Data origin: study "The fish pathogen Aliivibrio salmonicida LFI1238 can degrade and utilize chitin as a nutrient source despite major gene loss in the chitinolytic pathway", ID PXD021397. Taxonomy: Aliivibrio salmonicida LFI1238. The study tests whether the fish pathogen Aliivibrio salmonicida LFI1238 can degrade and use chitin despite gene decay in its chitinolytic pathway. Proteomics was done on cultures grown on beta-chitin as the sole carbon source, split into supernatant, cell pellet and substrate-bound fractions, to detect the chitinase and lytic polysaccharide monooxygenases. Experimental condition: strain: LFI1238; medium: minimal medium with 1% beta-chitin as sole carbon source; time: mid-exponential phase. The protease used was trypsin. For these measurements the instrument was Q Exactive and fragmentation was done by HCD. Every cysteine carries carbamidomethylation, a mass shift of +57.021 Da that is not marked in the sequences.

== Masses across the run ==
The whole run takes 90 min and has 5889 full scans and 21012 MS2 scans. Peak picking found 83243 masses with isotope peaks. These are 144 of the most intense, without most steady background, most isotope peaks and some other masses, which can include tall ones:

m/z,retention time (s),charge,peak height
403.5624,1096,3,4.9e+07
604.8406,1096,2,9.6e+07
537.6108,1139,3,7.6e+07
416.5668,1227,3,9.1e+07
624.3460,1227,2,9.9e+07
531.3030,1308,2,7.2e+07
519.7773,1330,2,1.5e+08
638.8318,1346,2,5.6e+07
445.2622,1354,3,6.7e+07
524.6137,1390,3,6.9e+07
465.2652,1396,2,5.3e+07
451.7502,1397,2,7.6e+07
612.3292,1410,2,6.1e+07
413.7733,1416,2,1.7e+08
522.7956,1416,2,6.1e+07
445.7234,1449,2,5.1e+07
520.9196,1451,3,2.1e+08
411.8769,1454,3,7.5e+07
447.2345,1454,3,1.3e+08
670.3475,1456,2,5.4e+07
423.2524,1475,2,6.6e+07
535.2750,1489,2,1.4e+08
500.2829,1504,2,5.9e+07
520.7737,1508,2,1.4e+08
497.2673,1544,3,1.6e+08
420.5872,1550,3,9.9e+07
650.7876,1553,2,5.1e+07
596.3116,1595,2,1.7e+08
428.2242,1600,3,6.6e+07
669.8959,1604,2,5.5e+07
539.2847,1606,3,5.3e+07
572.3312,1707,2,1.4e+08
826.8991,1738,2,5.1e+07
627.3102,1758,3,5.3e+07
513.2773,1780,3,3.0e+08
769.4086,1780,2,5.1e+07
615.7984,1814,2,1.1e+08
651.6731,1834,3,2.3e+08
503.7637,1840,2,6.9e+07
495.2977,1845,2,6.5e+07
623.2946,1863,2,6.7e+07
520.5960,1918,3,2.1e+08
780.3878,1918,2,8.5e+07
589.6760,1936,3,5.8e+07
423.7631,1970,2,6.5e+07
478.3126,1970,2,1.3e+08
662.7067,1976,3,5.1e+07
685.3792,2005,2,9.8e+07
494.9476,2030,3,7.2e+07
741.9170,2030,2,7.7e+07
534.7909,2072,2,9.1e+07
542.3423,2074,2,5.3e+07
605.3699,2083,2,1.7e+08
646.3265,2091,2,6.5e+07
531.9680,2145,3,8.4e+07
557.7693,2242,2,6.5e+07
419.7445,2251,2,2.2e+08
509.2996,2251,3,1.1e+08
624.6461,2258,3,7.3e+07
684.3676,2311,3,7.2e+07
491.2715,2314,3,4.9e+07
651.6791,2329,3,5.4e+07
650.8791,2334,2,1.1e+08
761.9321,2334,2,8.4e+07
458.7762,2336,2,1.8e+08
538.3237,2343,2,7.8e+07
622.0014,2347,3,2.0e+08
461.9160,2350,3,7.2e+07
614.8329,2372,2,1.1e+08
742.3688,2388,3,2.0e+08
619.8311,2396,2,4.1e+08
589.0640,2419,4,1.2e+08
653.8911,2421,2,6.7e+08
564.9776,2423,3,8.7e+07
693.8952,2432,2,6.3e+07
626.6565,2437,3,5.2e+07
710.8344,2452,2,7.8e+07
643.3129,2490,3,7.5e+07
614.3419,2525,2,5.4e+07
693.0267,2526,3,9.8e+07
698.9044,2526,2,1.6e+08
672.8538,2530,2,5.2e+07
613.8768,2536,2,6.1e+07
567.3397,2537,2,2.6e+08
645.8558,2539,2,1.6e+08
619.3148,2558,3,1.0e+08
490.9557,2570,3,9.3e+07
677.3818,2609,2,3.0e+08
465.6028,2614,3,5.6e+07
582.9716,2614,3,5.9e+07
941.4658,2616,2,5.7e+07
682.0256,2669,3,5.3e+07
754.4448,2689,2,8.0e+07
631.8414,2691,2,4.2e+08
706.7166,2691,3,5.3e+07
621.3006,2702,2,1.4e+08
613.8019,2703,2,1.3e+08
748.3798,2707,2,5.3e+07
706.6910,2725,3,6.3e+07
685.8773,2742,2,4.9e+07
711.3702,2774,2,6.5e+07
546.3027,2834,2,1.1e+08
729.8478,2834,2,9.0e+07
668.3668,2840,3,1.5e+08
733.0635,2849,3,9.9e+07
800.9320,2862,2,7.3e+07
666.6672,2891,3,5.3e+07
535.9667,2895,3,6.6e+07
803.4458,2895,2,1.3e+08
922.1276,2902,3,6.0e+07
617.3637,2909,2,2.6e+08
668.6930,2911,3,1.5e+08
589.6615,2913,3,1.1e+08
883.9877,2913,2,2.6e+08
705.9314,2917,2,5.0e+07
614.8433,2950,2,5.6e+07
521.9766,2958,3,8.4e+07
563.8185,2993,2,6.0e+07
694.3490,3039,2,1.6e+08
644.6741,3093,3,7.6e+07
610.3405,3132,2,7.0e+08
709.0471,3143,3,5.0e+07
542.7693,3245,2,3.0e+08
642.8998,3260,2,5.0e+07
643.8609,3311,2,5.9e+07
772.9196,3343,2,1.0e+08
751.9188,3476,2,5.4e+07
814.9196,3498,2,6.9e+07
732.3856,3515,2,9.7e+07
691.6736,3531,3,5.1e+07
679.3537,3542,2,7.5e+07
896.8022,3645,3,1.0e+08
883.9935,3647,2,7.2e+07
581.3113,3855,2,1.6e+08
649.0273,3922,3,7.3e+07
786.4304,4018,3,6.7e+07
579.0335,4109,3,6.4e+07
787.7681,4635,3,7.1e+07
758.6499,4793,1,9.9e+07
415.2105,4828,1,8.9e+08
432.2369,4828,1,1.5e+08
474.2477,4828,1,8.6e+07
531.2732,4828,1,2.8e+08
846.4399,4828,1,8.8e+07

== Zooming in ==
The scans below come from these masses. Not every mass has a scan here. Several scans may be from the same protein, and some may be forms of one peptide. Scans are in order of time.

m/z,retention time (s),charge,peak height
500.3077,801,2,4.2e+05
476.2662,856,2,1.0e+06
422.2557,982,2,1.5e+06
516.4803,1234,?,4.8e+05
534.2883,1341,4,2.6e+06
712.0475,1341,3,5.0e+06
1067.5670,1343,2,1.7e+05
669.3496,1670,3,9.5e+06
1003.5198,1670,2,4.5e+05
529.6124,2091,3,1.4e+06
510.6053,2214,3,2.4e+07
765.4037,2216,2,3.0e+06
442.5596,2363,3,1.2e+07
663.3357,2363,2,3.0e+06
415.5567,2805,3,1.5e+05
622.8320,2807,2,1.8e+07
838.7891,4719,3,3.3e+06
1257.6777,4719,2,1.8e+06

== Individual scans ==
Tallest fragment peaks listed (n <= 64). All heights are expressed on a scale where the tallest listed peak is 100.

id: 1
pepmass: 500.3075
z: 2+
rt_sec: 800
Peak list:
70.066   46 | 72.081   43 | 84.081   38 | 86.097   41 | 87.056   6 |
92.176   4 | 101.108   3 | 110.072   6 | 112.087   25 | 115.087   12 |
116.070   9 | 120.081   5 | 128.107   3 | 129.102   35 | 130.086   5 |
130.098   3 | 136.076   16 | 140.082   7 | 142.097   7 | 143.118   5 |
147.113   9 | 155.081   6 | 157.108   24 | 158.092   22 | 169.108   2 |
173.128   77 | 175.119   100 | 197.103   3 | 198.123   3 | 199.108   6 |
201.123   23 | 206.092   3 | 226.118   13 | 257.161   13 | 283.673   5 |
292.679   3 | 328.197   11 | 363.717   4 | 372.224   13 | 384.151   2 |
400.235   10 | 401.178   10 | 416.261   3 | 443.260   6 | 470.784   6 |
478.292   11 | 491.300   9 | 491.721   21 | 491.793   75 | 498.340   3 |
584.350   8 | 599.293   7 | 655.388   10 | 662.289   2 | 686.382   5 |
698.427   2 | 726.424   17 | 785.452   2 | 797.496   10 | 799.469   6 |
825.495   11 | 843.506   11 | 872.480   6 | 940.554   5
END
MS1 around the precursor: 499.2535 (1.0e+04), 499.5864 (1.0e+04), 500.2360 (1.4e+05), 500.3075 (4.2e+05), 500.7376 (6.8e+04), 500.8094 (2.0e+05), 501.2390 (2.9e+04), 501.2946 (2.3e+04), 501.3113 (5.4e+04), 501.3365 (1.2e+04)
Candidate: RGAVTVAAVR, secure
From: Bacterial extracellular solute-binding protein (VSAL_II0445, B6ER69)
Identified fragments:
* 175.119 = y1
* 491.793 = p-NH3^2
* 72.081 = V immonium
* 112.087 = R-NH3 immonium
* 157.108 = y1-H2O
* 158.092 = y1-NH3
* 726.424 = b8
* 257.161 = y2-NH3
* 328.197 = b7^2
* 825.495 = b9
* 843.506 = y9
* 797.496 = a9
* 655.388 = b7
* 491.300 = p-H2O^2
* 584.350 = b6
* 283.673 = b6-H2O^2
* 363.717 = b8^2
* 416.261 = y4
* 292.679 = b6^2
* 197.103 = b2-NH3
* 698.427 = a8
Likely co-fragmented peptide: SIIDKAPQK (2+, m/z 500.29): y1 147.113, b2 201.123, y3 372.224, y4 443.260, y6 686.382, y7 799.469

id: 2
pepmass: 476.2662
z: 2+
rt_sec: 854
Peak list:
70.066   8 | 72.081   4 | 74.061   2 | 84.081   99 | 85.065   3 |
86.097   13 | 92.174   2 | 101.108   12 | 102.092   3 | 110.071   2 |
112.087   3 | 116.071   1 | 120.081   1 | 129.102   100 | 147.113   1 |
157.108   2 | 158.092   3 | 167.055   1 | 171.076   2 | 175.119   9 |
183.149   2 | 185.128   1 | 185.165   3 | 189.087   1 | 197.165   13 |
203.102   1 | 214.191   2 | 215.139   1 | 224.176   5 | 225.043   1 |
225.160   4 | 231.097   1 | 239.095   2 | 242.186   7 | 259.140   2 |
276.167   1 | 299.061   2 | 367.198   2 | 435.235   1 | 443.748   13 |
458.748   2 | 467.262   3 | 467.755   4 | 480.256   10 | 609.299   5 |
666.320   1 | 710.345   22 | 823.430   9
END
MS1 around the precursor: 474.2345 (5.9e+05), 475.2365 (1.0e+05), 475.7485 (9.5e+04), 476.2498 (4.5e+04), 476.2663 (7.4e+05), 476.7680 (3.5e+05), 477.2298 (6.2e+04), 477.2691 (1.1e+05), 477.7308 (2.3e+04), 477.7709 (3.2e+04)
Candidate: KLTEGFTR, secure
From: Bacterial extracellular solute-binding protein (VSAL_II0445, B6ER69)
Identified fragments:
* 84.081 = K-NH3 immonium
* 710.345 = y6
* 86.097 = L/I immonium
* 101.108 = a1
* 480.256 = y4
* 175.119 = y1
* 823.430 = y7
* 242.186 = b2
* 224.176 = b2-H2O
* 609.299 = y5
* 225.160 = b2-NH3
* 467.755 = p-NH3^2
* 467.262 = p-H2O^2
* 158.092 = y1-NH3
* 112.087 = R-NH3 immonium
* 214.191 = a2
* 259.140 = y2-NH3
* 74.061 = T immonium
* 157.108 = y1-H2O
* 120.081 = F immonium
* 276.167 = y2

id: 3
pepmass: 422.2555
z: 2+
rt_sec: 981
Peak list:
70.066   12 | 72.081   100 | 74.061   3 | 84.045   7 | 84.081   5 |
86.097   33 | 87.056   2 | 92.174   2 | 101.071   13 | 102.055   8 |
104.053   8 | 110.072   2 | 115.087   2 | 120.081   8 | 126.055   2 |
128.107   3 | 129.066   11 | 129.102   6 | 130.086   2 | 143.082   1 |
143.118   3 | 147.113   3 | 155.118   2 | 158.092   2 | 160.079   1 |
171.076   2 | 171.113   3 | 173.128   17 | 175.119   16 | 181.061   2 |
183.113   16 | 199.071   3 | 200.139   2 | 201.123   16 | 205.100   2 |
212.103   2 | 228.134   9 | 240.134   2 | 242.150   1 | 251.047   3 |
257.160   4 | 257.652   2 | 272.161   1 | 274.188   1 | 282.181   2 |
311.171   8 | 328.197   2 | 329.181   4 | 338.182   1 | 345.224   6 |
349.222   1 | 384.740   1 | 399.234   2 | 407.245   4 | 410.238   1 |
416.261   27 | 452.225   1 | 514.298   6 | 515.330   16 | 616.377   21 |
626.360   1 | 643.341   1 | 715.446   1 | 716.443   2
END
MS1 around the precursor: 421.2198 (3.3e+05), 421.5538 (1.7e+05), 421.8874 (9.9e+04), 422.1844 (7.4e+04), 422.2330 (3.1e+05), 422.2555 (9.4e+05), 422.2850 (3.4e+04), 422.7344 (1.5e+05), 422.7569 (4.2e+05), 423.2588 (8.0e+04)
Candidate: GAVTVAAVR, secure
From: Bacterial extracellular solute-binding protein (VSAL_II0445, B6ER69)
Identified fragments:
* 72.081 = V immonium
* 416.261 = y4
* 616.377 = y6
* 173.128 = int VT-CO
* 175.119 = y1
* 201.123 = int VT
* 515.330 = y5
* 183.113 = int VT-H2O
* 101.071 = a2
* 129.066 = b2
* 228.134 = b3
* 311.171 = b4-H2O
* 345.224 = y3
* 257.160 = y2-NH3
* 329.181 = b4
* 143.118 = int AV-CO
* 171.113 = int AV
* 74.061 = T immonium
* 158.092 = y1-NH3
* 328.197 = y3-NH3
* 115.087 = int AA-CO
* 200.139 = a3
* 399.234 = y4-NH3
* 143.082 = int AA
* 384.740 = y8-H2O^2
* 410.238 = b5-H2O
* 349.222 = y7-H2O^2
* 272.161 = int AVT
* 715.446 = y7
* 242.150 = int VAA
* 274.188 = y2

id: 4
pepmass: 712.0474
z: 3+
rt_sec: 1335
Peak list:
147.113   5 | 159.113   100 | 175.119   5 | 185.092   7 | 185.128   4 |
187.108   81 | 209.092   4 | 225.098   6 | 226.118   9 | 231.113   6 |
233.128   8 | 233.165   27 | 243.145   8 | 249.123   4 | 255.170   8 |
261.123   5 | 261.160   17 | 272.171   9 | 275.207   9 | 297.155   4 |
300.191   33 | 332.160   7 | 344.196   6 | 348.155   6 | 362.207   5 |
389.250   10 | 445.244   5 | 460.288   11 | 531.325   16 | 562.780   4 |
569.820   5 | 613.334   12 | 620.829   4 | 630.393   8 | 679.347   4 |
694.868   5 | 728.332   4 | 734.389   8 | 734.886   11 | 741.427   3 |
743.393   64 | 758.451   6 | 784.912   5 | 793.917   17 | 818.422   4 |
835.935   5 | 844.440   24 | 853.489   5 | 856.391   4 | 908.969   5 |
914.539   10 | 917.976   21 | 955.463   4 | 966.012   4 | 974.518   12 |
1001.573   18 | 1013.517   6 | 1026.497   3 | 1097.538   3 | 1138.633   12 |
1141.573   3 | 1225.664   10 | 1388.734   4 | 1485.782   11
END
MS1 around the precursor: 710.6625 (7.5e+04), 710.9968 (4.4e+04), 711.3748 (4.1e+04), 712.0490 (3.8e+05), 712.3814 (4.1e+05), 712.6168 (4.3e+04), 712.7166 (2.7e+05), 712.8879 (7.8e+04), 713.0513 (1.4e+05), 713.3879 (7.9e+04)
Candidate: SVLFTTPYSHSGVQVAANKK, secure
From: Bacterial extracellular solute-binding protein (VSAL_II0445, B6ER69)
Identified fragments:
* 159.113 = a2
* 187.108 = b2
* 743.393 = y14^2
* 300.191 = b3
* 233.165 = int LF-CO
* 844.440 = y16^2
* 917.976 = y17^2
* 1001.573 = y10
* 793.917 = y15^2
* 261.160 = int LF
* 531.325 = y5
* 613.334 = y12^2
* 974.518 = y18^2
* 1138.633 = y11
* 1485.782 = y14
* 734.886 = y14-NH3^2
* 460.288 = y4
* 914.539 = y9
* 389.250 = y3
* 1225.664 = y12
* 275.207 = y2
* 243.145 = int NK
* 630.393 = y6
* 734.389 = y14-H2O^2
* 233.128 = int PY-CO
* 344.196 = int LFT-H2O
* 231.113 = int FT-H2O
* 758.451 = y7
* 348.155 = int PYS
* 225.098 = int SH
* 908.969 = y17-H2O^2
* 147.113 = y1
* 362.207 = int LFT
* 569.820 = y11^2
* 835.935 = y16-NH3^2
* 261.123 = int PY
* 694.868 = y13^2
* 784.912 = y15-H2O^2
* 1388.734 = y13
* 249.123 = int FT
* 966.012 = y18-NH3^2
* 741.427 = y7-NH3

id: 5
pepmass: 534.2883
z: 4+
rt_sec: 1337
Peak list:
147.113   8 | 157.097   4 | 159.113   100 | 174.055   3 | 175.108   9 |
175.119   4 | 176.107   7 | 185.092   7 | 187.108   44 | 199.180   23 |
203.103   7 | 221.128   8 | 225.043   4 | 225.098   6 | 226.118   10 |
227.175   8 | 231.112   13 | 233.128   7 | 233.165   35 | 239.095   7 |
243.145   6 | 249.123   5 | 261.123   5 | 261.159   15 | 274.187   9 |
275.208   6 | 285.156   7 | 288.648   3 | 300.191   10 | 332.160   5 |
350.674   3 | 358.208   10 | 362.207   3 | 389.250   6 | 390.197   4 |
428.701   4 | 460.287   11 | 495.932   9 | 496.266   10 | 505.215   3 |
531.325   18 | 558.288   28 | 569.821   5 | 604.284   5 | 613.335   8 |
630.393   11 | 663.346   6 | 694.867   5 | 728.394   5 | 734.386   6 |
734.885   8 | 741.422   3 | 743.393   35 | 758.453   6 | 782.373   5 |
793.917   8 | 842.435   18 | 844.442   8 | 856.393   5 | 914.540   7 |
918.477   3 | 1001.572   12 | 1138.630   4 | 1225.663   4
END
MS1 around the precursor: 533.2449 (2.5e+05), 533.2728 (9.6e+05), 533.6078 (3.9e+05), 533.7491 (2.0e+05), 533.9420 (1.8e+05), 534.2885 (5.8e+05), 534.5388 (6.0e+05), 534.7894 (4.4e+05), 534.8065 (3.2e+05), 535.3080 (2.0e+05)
The same neutral mass as scan 4, in a different charge state and at about the same time. Shared peaks include scan 4's y11, y11^2, y12, y12^2, y13^2, y14^2, y15^2 and y16^2.
Candidate: SVLFTTPYSHSGVQVAANKK, secure
From: Bacterial extracellular solute-binding protein (VSAL_II0445, B6ER69)
Identified fragments:
* 159.113 = a2
* 187.108 = b2
* 743.393 = y14^2
* 233.165 = int LF-CO
* 531.325 = y5
* 261.159 = int LF
* 231.112 = int FT-H2O
* 1001.572 = y10
* 630.393 = y6
* 460.287 = y4
* 300.191 = b3
* 496.266 = y14^3 iso1
* 495.932 = y14^3
* 175.108 = int TT-CO
* 613.335 = y12^2
* 793.917 = y15^2
* 221.128 = int FT-CO
* 147.113 = y1
* 734.885 = y14-NH3^2
* 844.442 = y16^2
* 914.540 = y9
* 233.128 = int PY-CO
* 285.156 = int GVQ
* 185.092 = int TT-H2O
* 203.103 = int TT
* 225.098 = int SH
* 275.208 = y2
* 243.145 = int NK
* 734.386 = y14-H2O^2
* 389.250 = y3
* 758.453 = y7
* 663.346 = b19^3
* 569.821 = y11^2
* 694.867 = y13^2
* 728.394 = b7-H2O
* 249.123 = int FT
* 261.123 = int PY
* 157.097 = int GV
* 1138.630 = y11
* 1225.663 = y12
* 741.422 = y7-NH3
* 362.207 = int LFT

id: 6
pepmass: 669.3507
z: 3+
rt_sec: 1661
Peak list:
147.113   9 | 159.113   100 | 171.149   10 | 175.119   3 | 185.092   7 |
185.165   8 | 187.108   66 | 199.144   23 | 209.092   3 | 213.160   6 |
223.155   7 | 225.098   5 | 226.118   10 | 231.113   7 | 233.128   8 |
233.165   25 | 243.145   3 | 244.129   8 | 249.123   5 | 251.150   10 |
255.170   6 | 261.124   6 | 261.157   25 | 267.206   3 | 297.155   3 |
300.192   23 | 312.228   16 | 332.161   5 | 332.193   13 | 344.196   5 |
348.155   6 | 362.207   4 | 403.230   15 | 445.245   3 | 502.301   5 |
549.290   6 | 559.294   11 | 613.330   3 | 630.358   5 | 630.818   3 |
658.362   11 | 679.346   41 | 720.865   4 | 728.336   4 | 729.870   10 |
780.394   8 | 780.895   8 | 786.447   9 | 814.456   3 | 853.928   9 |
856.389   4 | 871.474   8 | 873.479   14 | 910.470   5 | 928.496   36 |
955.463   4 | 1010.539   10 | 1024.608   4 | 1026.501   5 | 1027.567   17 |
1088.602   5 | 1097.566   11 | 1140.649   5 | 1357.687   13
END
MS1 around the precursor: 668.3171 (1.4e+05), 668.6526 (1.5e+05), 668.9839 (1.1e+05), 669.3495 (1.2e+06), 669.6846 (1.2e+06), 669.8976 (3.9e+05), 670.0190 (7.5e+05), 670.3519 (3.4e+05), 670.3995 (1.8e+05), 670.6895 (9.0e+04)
Compared with scan 4, the neutral mass is about 128.09 Da lighter. Recurring here: scan 4's b2, b3 and y1. Moved by the same mass: that scan's y3 to 261.157 (y2 here), y4 to 332.193 (y3 here), y5 to 403.230 (y4 here), y6 to 502.301 (y5 here), y7 to 630.358 (y6 here).
Candidate: SVLFTTPYSHSGVQVAANK, secure
From: Bacterial extracellular solute-binding protein (VSAL_II0445, B6ER69)
Identified fragments:
* 159.113 = a2
* 187.108 = b2
* 679.346 = y13^2
* 261.157 = y2
* 300.192 = b3
* 403.230 = y4
* 873.479 = y9
* 1357.687 = y13
* 332.193 = y3
* 1097.566 = y11
* 1010.539 = y10
* 729.870 = y14^2
* 147.113 = y1
* 853.928 = y16^2
* 786.447 = y8
* 244.129 = y2-NH3
* 780.895 = y15^2 iso1
* 233.128 = int PY-CO
* 185.165 = int VL-CO
* 780.394 = y15^2
* 231.113 = int FT-H2O
* 549.290 = y11^2
* 348.155 = int PYS
* 213.160 = int VL
* 261.124 = int PY
* 502.301 = y5
* 630.358 = y6
* 249.123 = int FT
* 344.196 = int LFT-H2O
* 910.470 = y17^2
* 225.098 = int SH
* 362.207 = int LFT
* 720.865 = y14-H2O^2
* 243.145 = y2-H2O
* 613.330 = y6-NH3
* 630.818 = y12^2
Likely co-fragmented peptide: VVIVGGGVVGANAAR (2+, m/z 669.90): y1 175.119, b2 199.144, b3 312.228, y6 559.294, y7 658.362, y9 814.456, y10 871.474, y11 928.496, y12 1027.567, y13 1140.649

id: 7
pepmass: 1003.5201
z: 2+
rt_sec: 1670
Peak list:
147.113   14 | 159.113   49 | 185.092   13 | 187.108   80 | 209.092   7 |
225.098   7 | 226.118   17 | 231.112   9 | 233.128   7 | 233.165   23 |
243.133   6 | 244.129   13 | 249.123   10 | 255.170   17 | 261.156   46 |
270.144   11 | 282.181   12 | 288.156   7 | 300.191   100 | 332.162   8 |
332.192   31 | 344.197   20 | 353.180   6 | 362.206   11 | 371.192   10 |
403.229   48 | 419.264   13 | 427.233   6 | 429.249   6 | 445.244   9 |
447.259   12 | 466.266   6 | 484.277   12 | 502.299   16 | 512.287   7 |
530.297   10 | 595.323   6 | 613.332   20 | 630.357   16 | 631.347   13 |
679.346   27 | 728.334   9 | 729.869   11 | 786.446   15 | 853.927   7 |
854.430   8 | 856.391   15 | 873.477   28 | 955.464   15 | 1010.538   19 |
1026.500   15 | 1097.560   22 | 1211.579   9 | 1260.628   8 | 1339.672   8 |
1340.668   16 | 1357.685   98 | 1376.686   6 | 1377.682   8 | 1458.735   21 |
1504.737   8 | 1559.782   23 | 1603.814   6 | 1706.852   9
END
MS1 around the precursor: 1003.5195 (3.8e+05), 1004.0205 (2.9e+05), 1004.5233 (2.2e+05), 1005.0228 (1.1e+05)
Same neutral mass as scan 6, in a different charge state and at about the same time. Shared peaks include scan 6's y8, y9, y10, y11, y13, y13^2, y14^2 and y16^2.
Candidate: SVLFTTPYSHSGVQVAANK, secure
From: Bacterial extracellular solute-binding protein (VSAL_II0445, B6ER69)
Identified fragments:
* 300.191 = b3
* 1357.685 = y13
* 187.108 = b2
* 159.113 = a2
* 403.229 = y4
* 261.156 = y2
* 332.192 = y3
* 873.477 = y9
* 679.346 = y13^2
* 1559.782 = y15
* 1097.560 = y11
* 1458.735 = y14
* 344.197 = int LFT-H2O
* 613.332 = y6-NH3
* 1010.538 = y10
* 630.357 = y6
* 1340.668 = y13-NH3
* 502.299 = y5
* 786.446 = y8
* 147.113 = y1
* 631.347 = b6-H2O
* 244.129 = y2-NH3
* 419.264 = a4
* 447.259 = b4
* 282.181 = b3-H2O
* 362.206 = int LFT
* 729.869 = y14^2
* 530.297 = b5-H2O
* 249.123 = int FT
* 231.112 = int FT-H2O
* 1706.852 = y16
* 1339.672 = y13-H2O
* 1504.737 = b14
* 854.430 = y16^2 iso1
* 1260.628 = y12
* 1377.682 = b13 iso1
* 225.098 = int SH
* 853.927 = y16^2
* 429.249 = b4-H2O
* 1376.686 = b13
* 1603.814 = b15

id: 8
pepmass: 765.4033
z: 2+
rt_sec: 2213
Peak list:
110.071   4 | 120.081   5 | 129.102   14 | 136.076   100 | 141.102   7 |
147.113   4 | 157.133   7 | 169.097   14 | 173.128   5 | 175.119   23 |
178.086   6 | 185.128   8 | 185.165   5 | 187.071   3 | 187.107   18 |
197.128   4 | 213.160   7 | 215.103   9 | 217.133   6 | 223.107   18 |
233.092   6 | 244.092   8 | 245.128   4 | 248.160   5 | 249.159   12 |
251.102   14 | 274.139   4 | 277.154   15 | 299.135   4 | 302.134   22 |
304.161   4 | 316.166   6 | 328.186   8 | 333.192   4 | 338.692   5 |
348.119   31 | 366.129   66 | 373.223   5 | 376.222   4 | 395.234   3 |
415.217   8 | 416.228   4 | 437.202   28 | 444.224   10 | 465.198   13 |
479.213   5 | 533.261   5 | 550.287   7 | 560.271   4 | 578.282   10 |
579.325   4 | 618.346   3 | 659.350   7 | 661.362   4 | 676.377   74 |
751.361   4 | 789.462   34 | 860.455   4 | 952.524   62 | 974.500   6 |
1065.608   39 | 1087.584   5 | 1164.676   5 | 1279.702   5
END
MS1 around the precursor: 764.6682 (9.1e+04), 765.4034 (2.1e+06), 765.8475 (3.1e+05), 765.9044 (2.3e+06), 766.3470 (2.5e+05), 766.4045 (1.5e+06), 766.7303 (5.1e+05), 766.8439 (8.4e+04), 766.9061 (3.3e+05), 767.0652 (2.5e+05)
Candidate: YSDVLYLPFKER, secure
From: Bacterial extracellular solute-binding protein (VSAL_II0445, B6ER69)
Identified fragments:
* 136.076 = Y immonium
* 676.377 = y5
* 366.129 = b3
* 952.524 = y7
* 1065.608 = y8
* 789.462 = y6
* 348.119 = b3-H2O
* 437.202 = a4
* 175.119 = y1
* 302.134 = int SDV
* 223.107 = a2
* 187.107 = int DV-CO
* 277.154 = int LY
* 251.102 = b2
* 465.198 = b4
* 249.159 = int LY-CO
* 578.282 = b5
* 215.103 = int DV
* 415.217 = int SDVL
* 328.186 = int DVL
* 213.160 = int VL
* 550.287 = a5
* 659.350 = y5-NH3
* 233.092 = b2-H2O
* 217.133 = int PF-CO
* 1164.676 = y9
* 373.223 = int PFK
* 185.165 = int VL-CO
* 1279.702 = y10
* 120.081 = F immonium
* 376.222 = int VLY
* 560.271 = b5-H2O
* 245.128 = int PF
* 579.325 = y4
* 304.161 = y2
* 395.234 = y6^2

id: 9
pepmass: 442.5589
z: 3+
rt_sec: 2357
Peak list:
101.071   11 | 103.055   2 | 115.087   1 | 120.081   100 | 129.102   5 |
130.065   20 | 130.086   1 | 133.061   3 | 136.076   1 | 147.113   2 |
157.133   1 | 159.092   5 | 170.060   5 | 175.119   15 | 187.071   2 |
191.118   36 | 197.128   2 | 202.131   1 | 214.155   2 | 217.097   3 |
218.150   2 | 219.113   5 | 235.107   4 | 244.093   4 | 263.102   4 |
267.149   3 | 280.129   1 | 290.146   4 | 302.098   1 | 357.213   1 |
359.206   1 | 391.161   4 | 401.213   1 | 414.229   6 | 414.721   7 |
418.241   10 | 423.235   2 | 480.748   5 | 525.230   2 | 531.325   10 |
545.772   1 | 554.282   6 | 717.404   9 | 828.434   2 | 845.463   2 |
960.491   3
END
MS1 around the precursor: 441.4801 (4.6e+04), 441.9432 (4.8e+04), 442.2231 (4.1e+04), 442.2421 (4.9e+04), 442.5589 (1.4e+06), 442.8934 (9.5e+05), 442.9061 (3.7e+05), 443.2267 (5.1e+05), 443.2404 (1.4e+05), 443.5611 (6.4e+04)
Candidate: AFFDQWIKDR, secure
From: Bacterial extracellular solute-binding protein (VSAL_II0445, B6ER69)
Identified fragments:
* 120.081 = F immonium
* 191.118 = a2
* 175.119 = y1
* 101.071 = Q immonium
* 531.325 = y4
* 418.241 = y3
* 717.404 = y5
* 414.721 = y6-NH3^2
* 554.282 = y8^2
* 414.229 = y6-H2O^2
* 219.113 = b2
* 159.092 = W immonium
* 480.748 = y7^2
* 244.093 = int DQ
* 263.102 = int FD
* 391.161 = int FDQ
* 290.146 = y2
* 235.107 = int FD-CO
* 960.491 = y7
* 845.463 = y6
* 423.235 = y6^2
* 828.434 = y6-NH3
* 359.206 = y5^2
* 357.213 = int IKD
* 401.213 = y3-NH3
* 545.772 = y8-NH3^2

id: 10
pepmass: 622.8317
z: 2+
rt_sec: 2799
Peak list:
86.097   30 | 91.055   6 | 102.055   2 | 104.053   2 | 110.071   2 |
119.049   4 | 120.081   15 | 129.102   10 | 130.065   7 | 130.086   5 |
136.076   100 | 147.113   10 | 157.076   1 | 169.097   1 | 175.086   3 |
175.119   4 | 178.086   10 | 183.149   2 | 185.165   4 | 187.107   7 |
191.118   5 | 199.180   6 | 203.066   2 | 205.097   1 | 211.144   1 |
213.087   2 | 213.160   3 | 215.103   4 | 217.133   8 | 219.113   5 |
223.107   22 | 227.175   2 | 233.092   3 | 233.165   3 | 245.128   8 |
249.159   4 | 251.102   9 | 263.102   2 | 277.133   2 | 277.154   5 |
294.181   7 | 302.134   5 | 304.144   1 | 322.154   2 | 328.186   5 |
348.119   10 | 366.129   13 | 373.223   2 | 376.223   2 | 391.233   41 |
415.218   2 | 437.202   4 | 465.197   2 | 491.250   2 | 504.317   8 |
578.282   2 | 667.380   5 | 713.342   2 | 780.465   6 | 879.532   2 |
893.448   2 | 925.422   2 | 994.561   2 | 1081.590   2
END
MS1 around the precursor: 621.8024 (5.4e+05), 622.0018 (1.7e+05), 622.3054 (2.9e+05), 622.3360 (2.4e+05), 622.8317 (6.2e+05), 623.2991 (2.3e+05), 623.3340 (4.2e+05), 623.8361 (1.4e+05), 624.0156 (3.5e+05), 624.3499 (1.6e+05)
Against scan 8, the neutral mass is about 285.14 Da lighter. Recurring here: scan 8's b2, b3, b4 and b5. Moved by the same mass: that scan's y4 to 294.181 (y2 here), y5 to 391.233 (y3 here), y6 to 504.317 (y4 here), y7 to 667.380 (y5 here), y8 to 780.465 (y6 here).
Candidate: YSDVLYLPFK, secure
From: Bacterial extracellular solute-binding protein (VSAL_II0445, B6ER69)
Identified fragments:
* 136.076 = Y immonium
* 391.233 = y3
* 86.097 = L/I immonium
* 223.107 = a2
* 120.081 = F immonium
* 366.129 = b3
* 129.102 = y1-H2O
* 147.113 = y1
* 348.119 = b3-H2O
* 251.102 = b2
* 245.128 = int PF
* 504.317 = y4
* 217.133 = int PF-CO
* 187.107 = int DV-CO
* 294.181 = y2
* 780.465 = y6
* 328.186 = int DVL
* 667.380 = y5
* 277.154 = y2-NH3
* 302.134 = int SDV
* 130.086 = y1-NH3
* 185.165 = int VL-CO
* 437.202 = a4
* 215.103 = int DV
* 233.092 = b2-H2O
* 213.160 = int VL
* 491.250 = int DVLY
* 415.218 = int SDVL
* 373.223 = y3-H2O
* 994.561 = y8
* 376.223 = int VLY
* 1081.590 = y9
* 578.282 = b5
* 879.532 = y7
* 203.066 = int SD
* 465.197 = b4
* 183.149 = int LP-CO
* 211.144 = int LP

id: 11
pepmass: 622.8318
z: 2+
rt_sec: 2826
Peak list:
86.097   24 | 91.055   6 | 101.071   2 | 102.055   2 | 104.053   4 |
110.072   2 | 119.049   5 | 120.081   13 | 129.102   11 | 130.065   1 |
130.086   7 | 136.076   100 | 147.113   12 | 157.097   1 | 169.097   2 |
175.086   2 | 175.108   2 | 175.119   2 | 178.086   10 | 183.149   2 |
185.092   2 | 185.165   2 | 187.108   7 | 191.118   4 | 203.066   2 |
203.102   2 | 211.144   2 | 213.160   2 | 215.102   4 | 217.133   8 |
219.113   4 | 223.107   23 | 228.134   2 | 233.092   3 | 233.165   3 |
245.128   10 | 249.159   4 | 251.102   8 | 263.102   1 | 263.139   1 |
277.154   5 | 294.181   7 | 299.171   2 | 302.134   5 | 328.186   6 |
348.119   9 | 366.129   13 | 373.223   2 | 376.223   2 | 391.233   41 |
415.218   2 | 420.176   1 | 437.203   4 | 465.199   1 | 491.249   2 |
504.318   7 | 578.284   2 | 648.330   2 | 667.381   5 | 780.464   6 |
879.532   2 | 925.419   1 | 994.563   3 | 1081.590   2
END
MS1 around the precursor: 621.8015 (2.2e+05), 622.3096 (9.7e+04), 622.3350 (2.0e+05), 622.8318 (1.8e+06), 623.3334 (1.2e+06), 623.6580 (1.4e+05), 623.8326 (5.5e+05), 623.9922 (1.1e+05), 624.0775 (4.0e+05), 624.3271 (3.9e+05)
Same precursor as scan 10 and at about the same time. Shared peaks include that scan's y2, y3, y4, y5, y6, y7, y8 and y9.
Candidate: YSDVLYLPFK, secure
From: Bacterial extracellular solute-binding protein (VSAL_II0445, B6ER69)
Identified fragments:
* 136.076 = Y immonium
* 391.233 = y3
* 86.097 = L/I immonium
* 223.107 = a2
* 120.081 = F immonium
* 366.129 = b3
* 147.113 = y1
* 129.102 = y1-H2O
* 245.128 = int PF
* 348.119 = b3-H2O
* 217.133 = int PF-CO
* 251.102 = b2
* 504.318 = y4
* 294.181 = y2
* 187.108 = int DV-CO
* 130.086 = y1-NH3
* 328.186 = int DVL
* 780.464 = y6
* 277.154 = y2-NH3
* 667.381 = y5
* 302.134 = int SDV
* 215.102 = int DV
* 437.203 = a4
* 233.092 = b2-H2O
* 994.563 = y8
* 185.165 = int VL-CO
* 213.160 = int VL
* 491.249 = int DVLY
* 203.066 = int SD
* 415.218 = int SDVL
* 879.532 = y7
* 211.144 = int LP
* 1081.590 = y9
* 183.149 = int LP-CO
* 376.223 = int VLY
* 373.223 = y3-H2O
* 578.284 = b5
* 465.199 = b4

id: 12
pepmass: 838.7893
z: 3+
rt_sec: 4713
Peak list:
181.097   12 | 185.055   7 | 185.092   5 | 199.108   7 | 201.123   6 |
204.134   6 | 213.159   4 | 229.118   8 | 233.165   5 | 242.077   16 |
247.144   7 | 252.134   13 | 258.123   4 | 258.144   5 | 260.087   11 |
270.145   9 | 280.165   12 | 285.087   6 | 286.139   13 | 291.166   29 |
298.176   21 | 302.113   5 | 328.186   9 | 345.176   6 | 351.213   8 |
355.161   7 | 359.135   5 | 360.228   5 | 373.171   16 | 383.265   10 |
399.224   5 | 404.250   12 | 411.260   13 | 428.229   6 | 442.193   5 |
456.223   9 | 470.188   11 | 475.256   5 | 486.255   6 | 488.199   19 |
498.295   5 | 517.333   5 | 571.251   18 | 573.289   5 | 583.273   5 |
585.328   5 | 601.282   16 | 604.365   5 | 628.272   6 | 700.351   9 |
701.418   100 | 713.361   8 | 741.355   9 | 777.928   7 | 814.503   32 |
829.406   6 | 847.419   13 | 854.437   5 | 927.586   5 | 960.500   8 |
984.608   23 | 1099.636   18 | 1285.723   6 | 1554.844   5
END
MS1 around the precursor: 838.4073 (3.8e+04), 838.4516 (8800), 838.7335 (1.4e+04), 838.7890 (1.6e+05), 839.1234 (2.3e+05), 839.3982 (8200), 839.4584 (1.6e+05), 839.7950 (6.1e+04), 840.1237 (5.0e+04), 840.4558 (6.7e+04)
Candidate: DSGLDIVFIPTAWDGIIPSLISGK, secure
From: Bacterial extracellular solute-binding protein (VSAL_II0445, B6ER69)
Identified fragments:
* 701.418 = y7
* 814.503 = y8
* 291.166 = y3
* 984.608 = y10
* 298.176 = int IPS
* 488.199 = b5
* 571.251 = int PTAWD
* 1099.636 = y11
* 601.282 = b6
* 373.171 = b4
* 242.077 = b3-H2O
* 252.134 = int PTA-H2O
* 411.260 = int IIPS
* 847.419 = b8
* 286.139 = int GLD
* 280.165 = int IPS-H2O
* 404.250 = y4
* 181.097 = int PT-H2O
* 470.188 = b5-H2O
* 260.087 = b3
* 700.351 = b7
* 270.145 = int PTA
* 328.186 = int DIV
* 456.223 = int PTAW
* 229.118 = int LD
* 960.500 = b9
* 351.213 = y7^2
* 199.108 = int PT
* 355.161 = b4-H2O
* 777.928 = y15^2
* 185.055 = b2-H2O
* 247.144 = int VF
* 345.176 = a4
* 204.134 = y2
* 628.272 = int PTAWDG
* 1285.723 = y12
* 829.406 = b8-H2O
* 201.123 = int SL
* 475.256 = int DIVF
* 360.228 = int IVF
* 573.289 = a6
* 604.365 = y6
* 302.113 = int WD
* 498.295 = int PSLIS
* 359.135 = int WDG
* 1554.844 = y15
* 583.273 = b6-H2O
* 927.586 = y9
* 399.224 = int GLDI
* 517.333 = y5
* 185.092 = int PS
* 258.144 = int SGL
* 213.159 = int IV
* 258.123 = int AW

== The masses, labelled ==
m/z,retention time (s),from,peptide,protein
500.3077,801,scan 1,RGAVTVAAVR,Bacterial extracellular solute-binding protein (B6ER69)
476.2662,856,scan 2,KLTEGFTR,Bacterial extracellular solute-binding protein (B6ER69)
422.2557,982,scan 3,GAVTVAAVR,Bacterial extracellular solute-binding protein (B6ER69)
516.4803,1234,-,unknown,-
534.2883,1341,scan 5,SVLFTTPYSHSGVQVAANKK,Bacterial extracellular solute-binding protein (B6ER69)
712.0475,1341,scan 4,SVLFTTPYSHSGVQVAANKK,Bacterial extracellular solute-binding protein (B6ER69)
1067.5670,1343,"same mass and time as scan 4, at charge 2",SVLFTTPYSHSGVQVAANKK,Bacterial extracellular solute-binding protein (B6ER69)
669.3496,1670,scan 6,SVLFTTPYSHSGVQVAANK,Bacterial extracellular solute-binding protein (B6ER69)
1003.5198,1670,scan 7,SVLFTTPYSHSGVQVAANK,Bacterial extracellular solute-binding protein (B6ER69)
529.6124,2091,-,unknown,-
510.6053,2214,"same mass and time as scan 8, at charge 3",YSDVLYLPFKER,Bacterial extracellular solute-binding protein (B6ER69)
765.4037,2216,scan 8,YSDVLYLPFKER,Bacterial extracellular solute-binding protein (B6ER69)
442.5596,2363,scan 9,AFFDQWIKDR,Bacterial extracellular solute-binding protein (B6ER69)
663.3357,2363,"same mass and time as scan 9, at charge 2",AFFDQWIKDR,Bacterial extracellular solute-binding protein (B6ER69)
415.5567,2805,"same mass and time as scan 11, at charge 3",YSDVLYLPFK,Bacterial extracellular solute-binding protein (B6ER69)
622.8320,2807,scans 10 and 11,YSDVLYLPFK,Bacterial extracellular solute-binding protein (B6ER69)
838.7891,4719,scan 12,DSGLDIVFIPTAWDGIIPSLISGK,Bacterial extracellular solute-binding protein (B6ER69)
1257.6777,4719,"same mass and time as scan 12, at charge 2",DSGLDIVFIPTAWDGIIPSLISGK,Bacterial extracellular solute-binding protein (B6ER69)

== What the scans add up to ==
- Scans 1, 2, 3, 4, 5, 6, 7, 8, 9, 10, 11 and 12: 9 peptides of Bacterial extracellular solute-binding protein (VSAL_II0445, B6ER69). These scans cover residues 70-93, 110-136, 150-159, 202-213 and 232-241 of its 266 residues.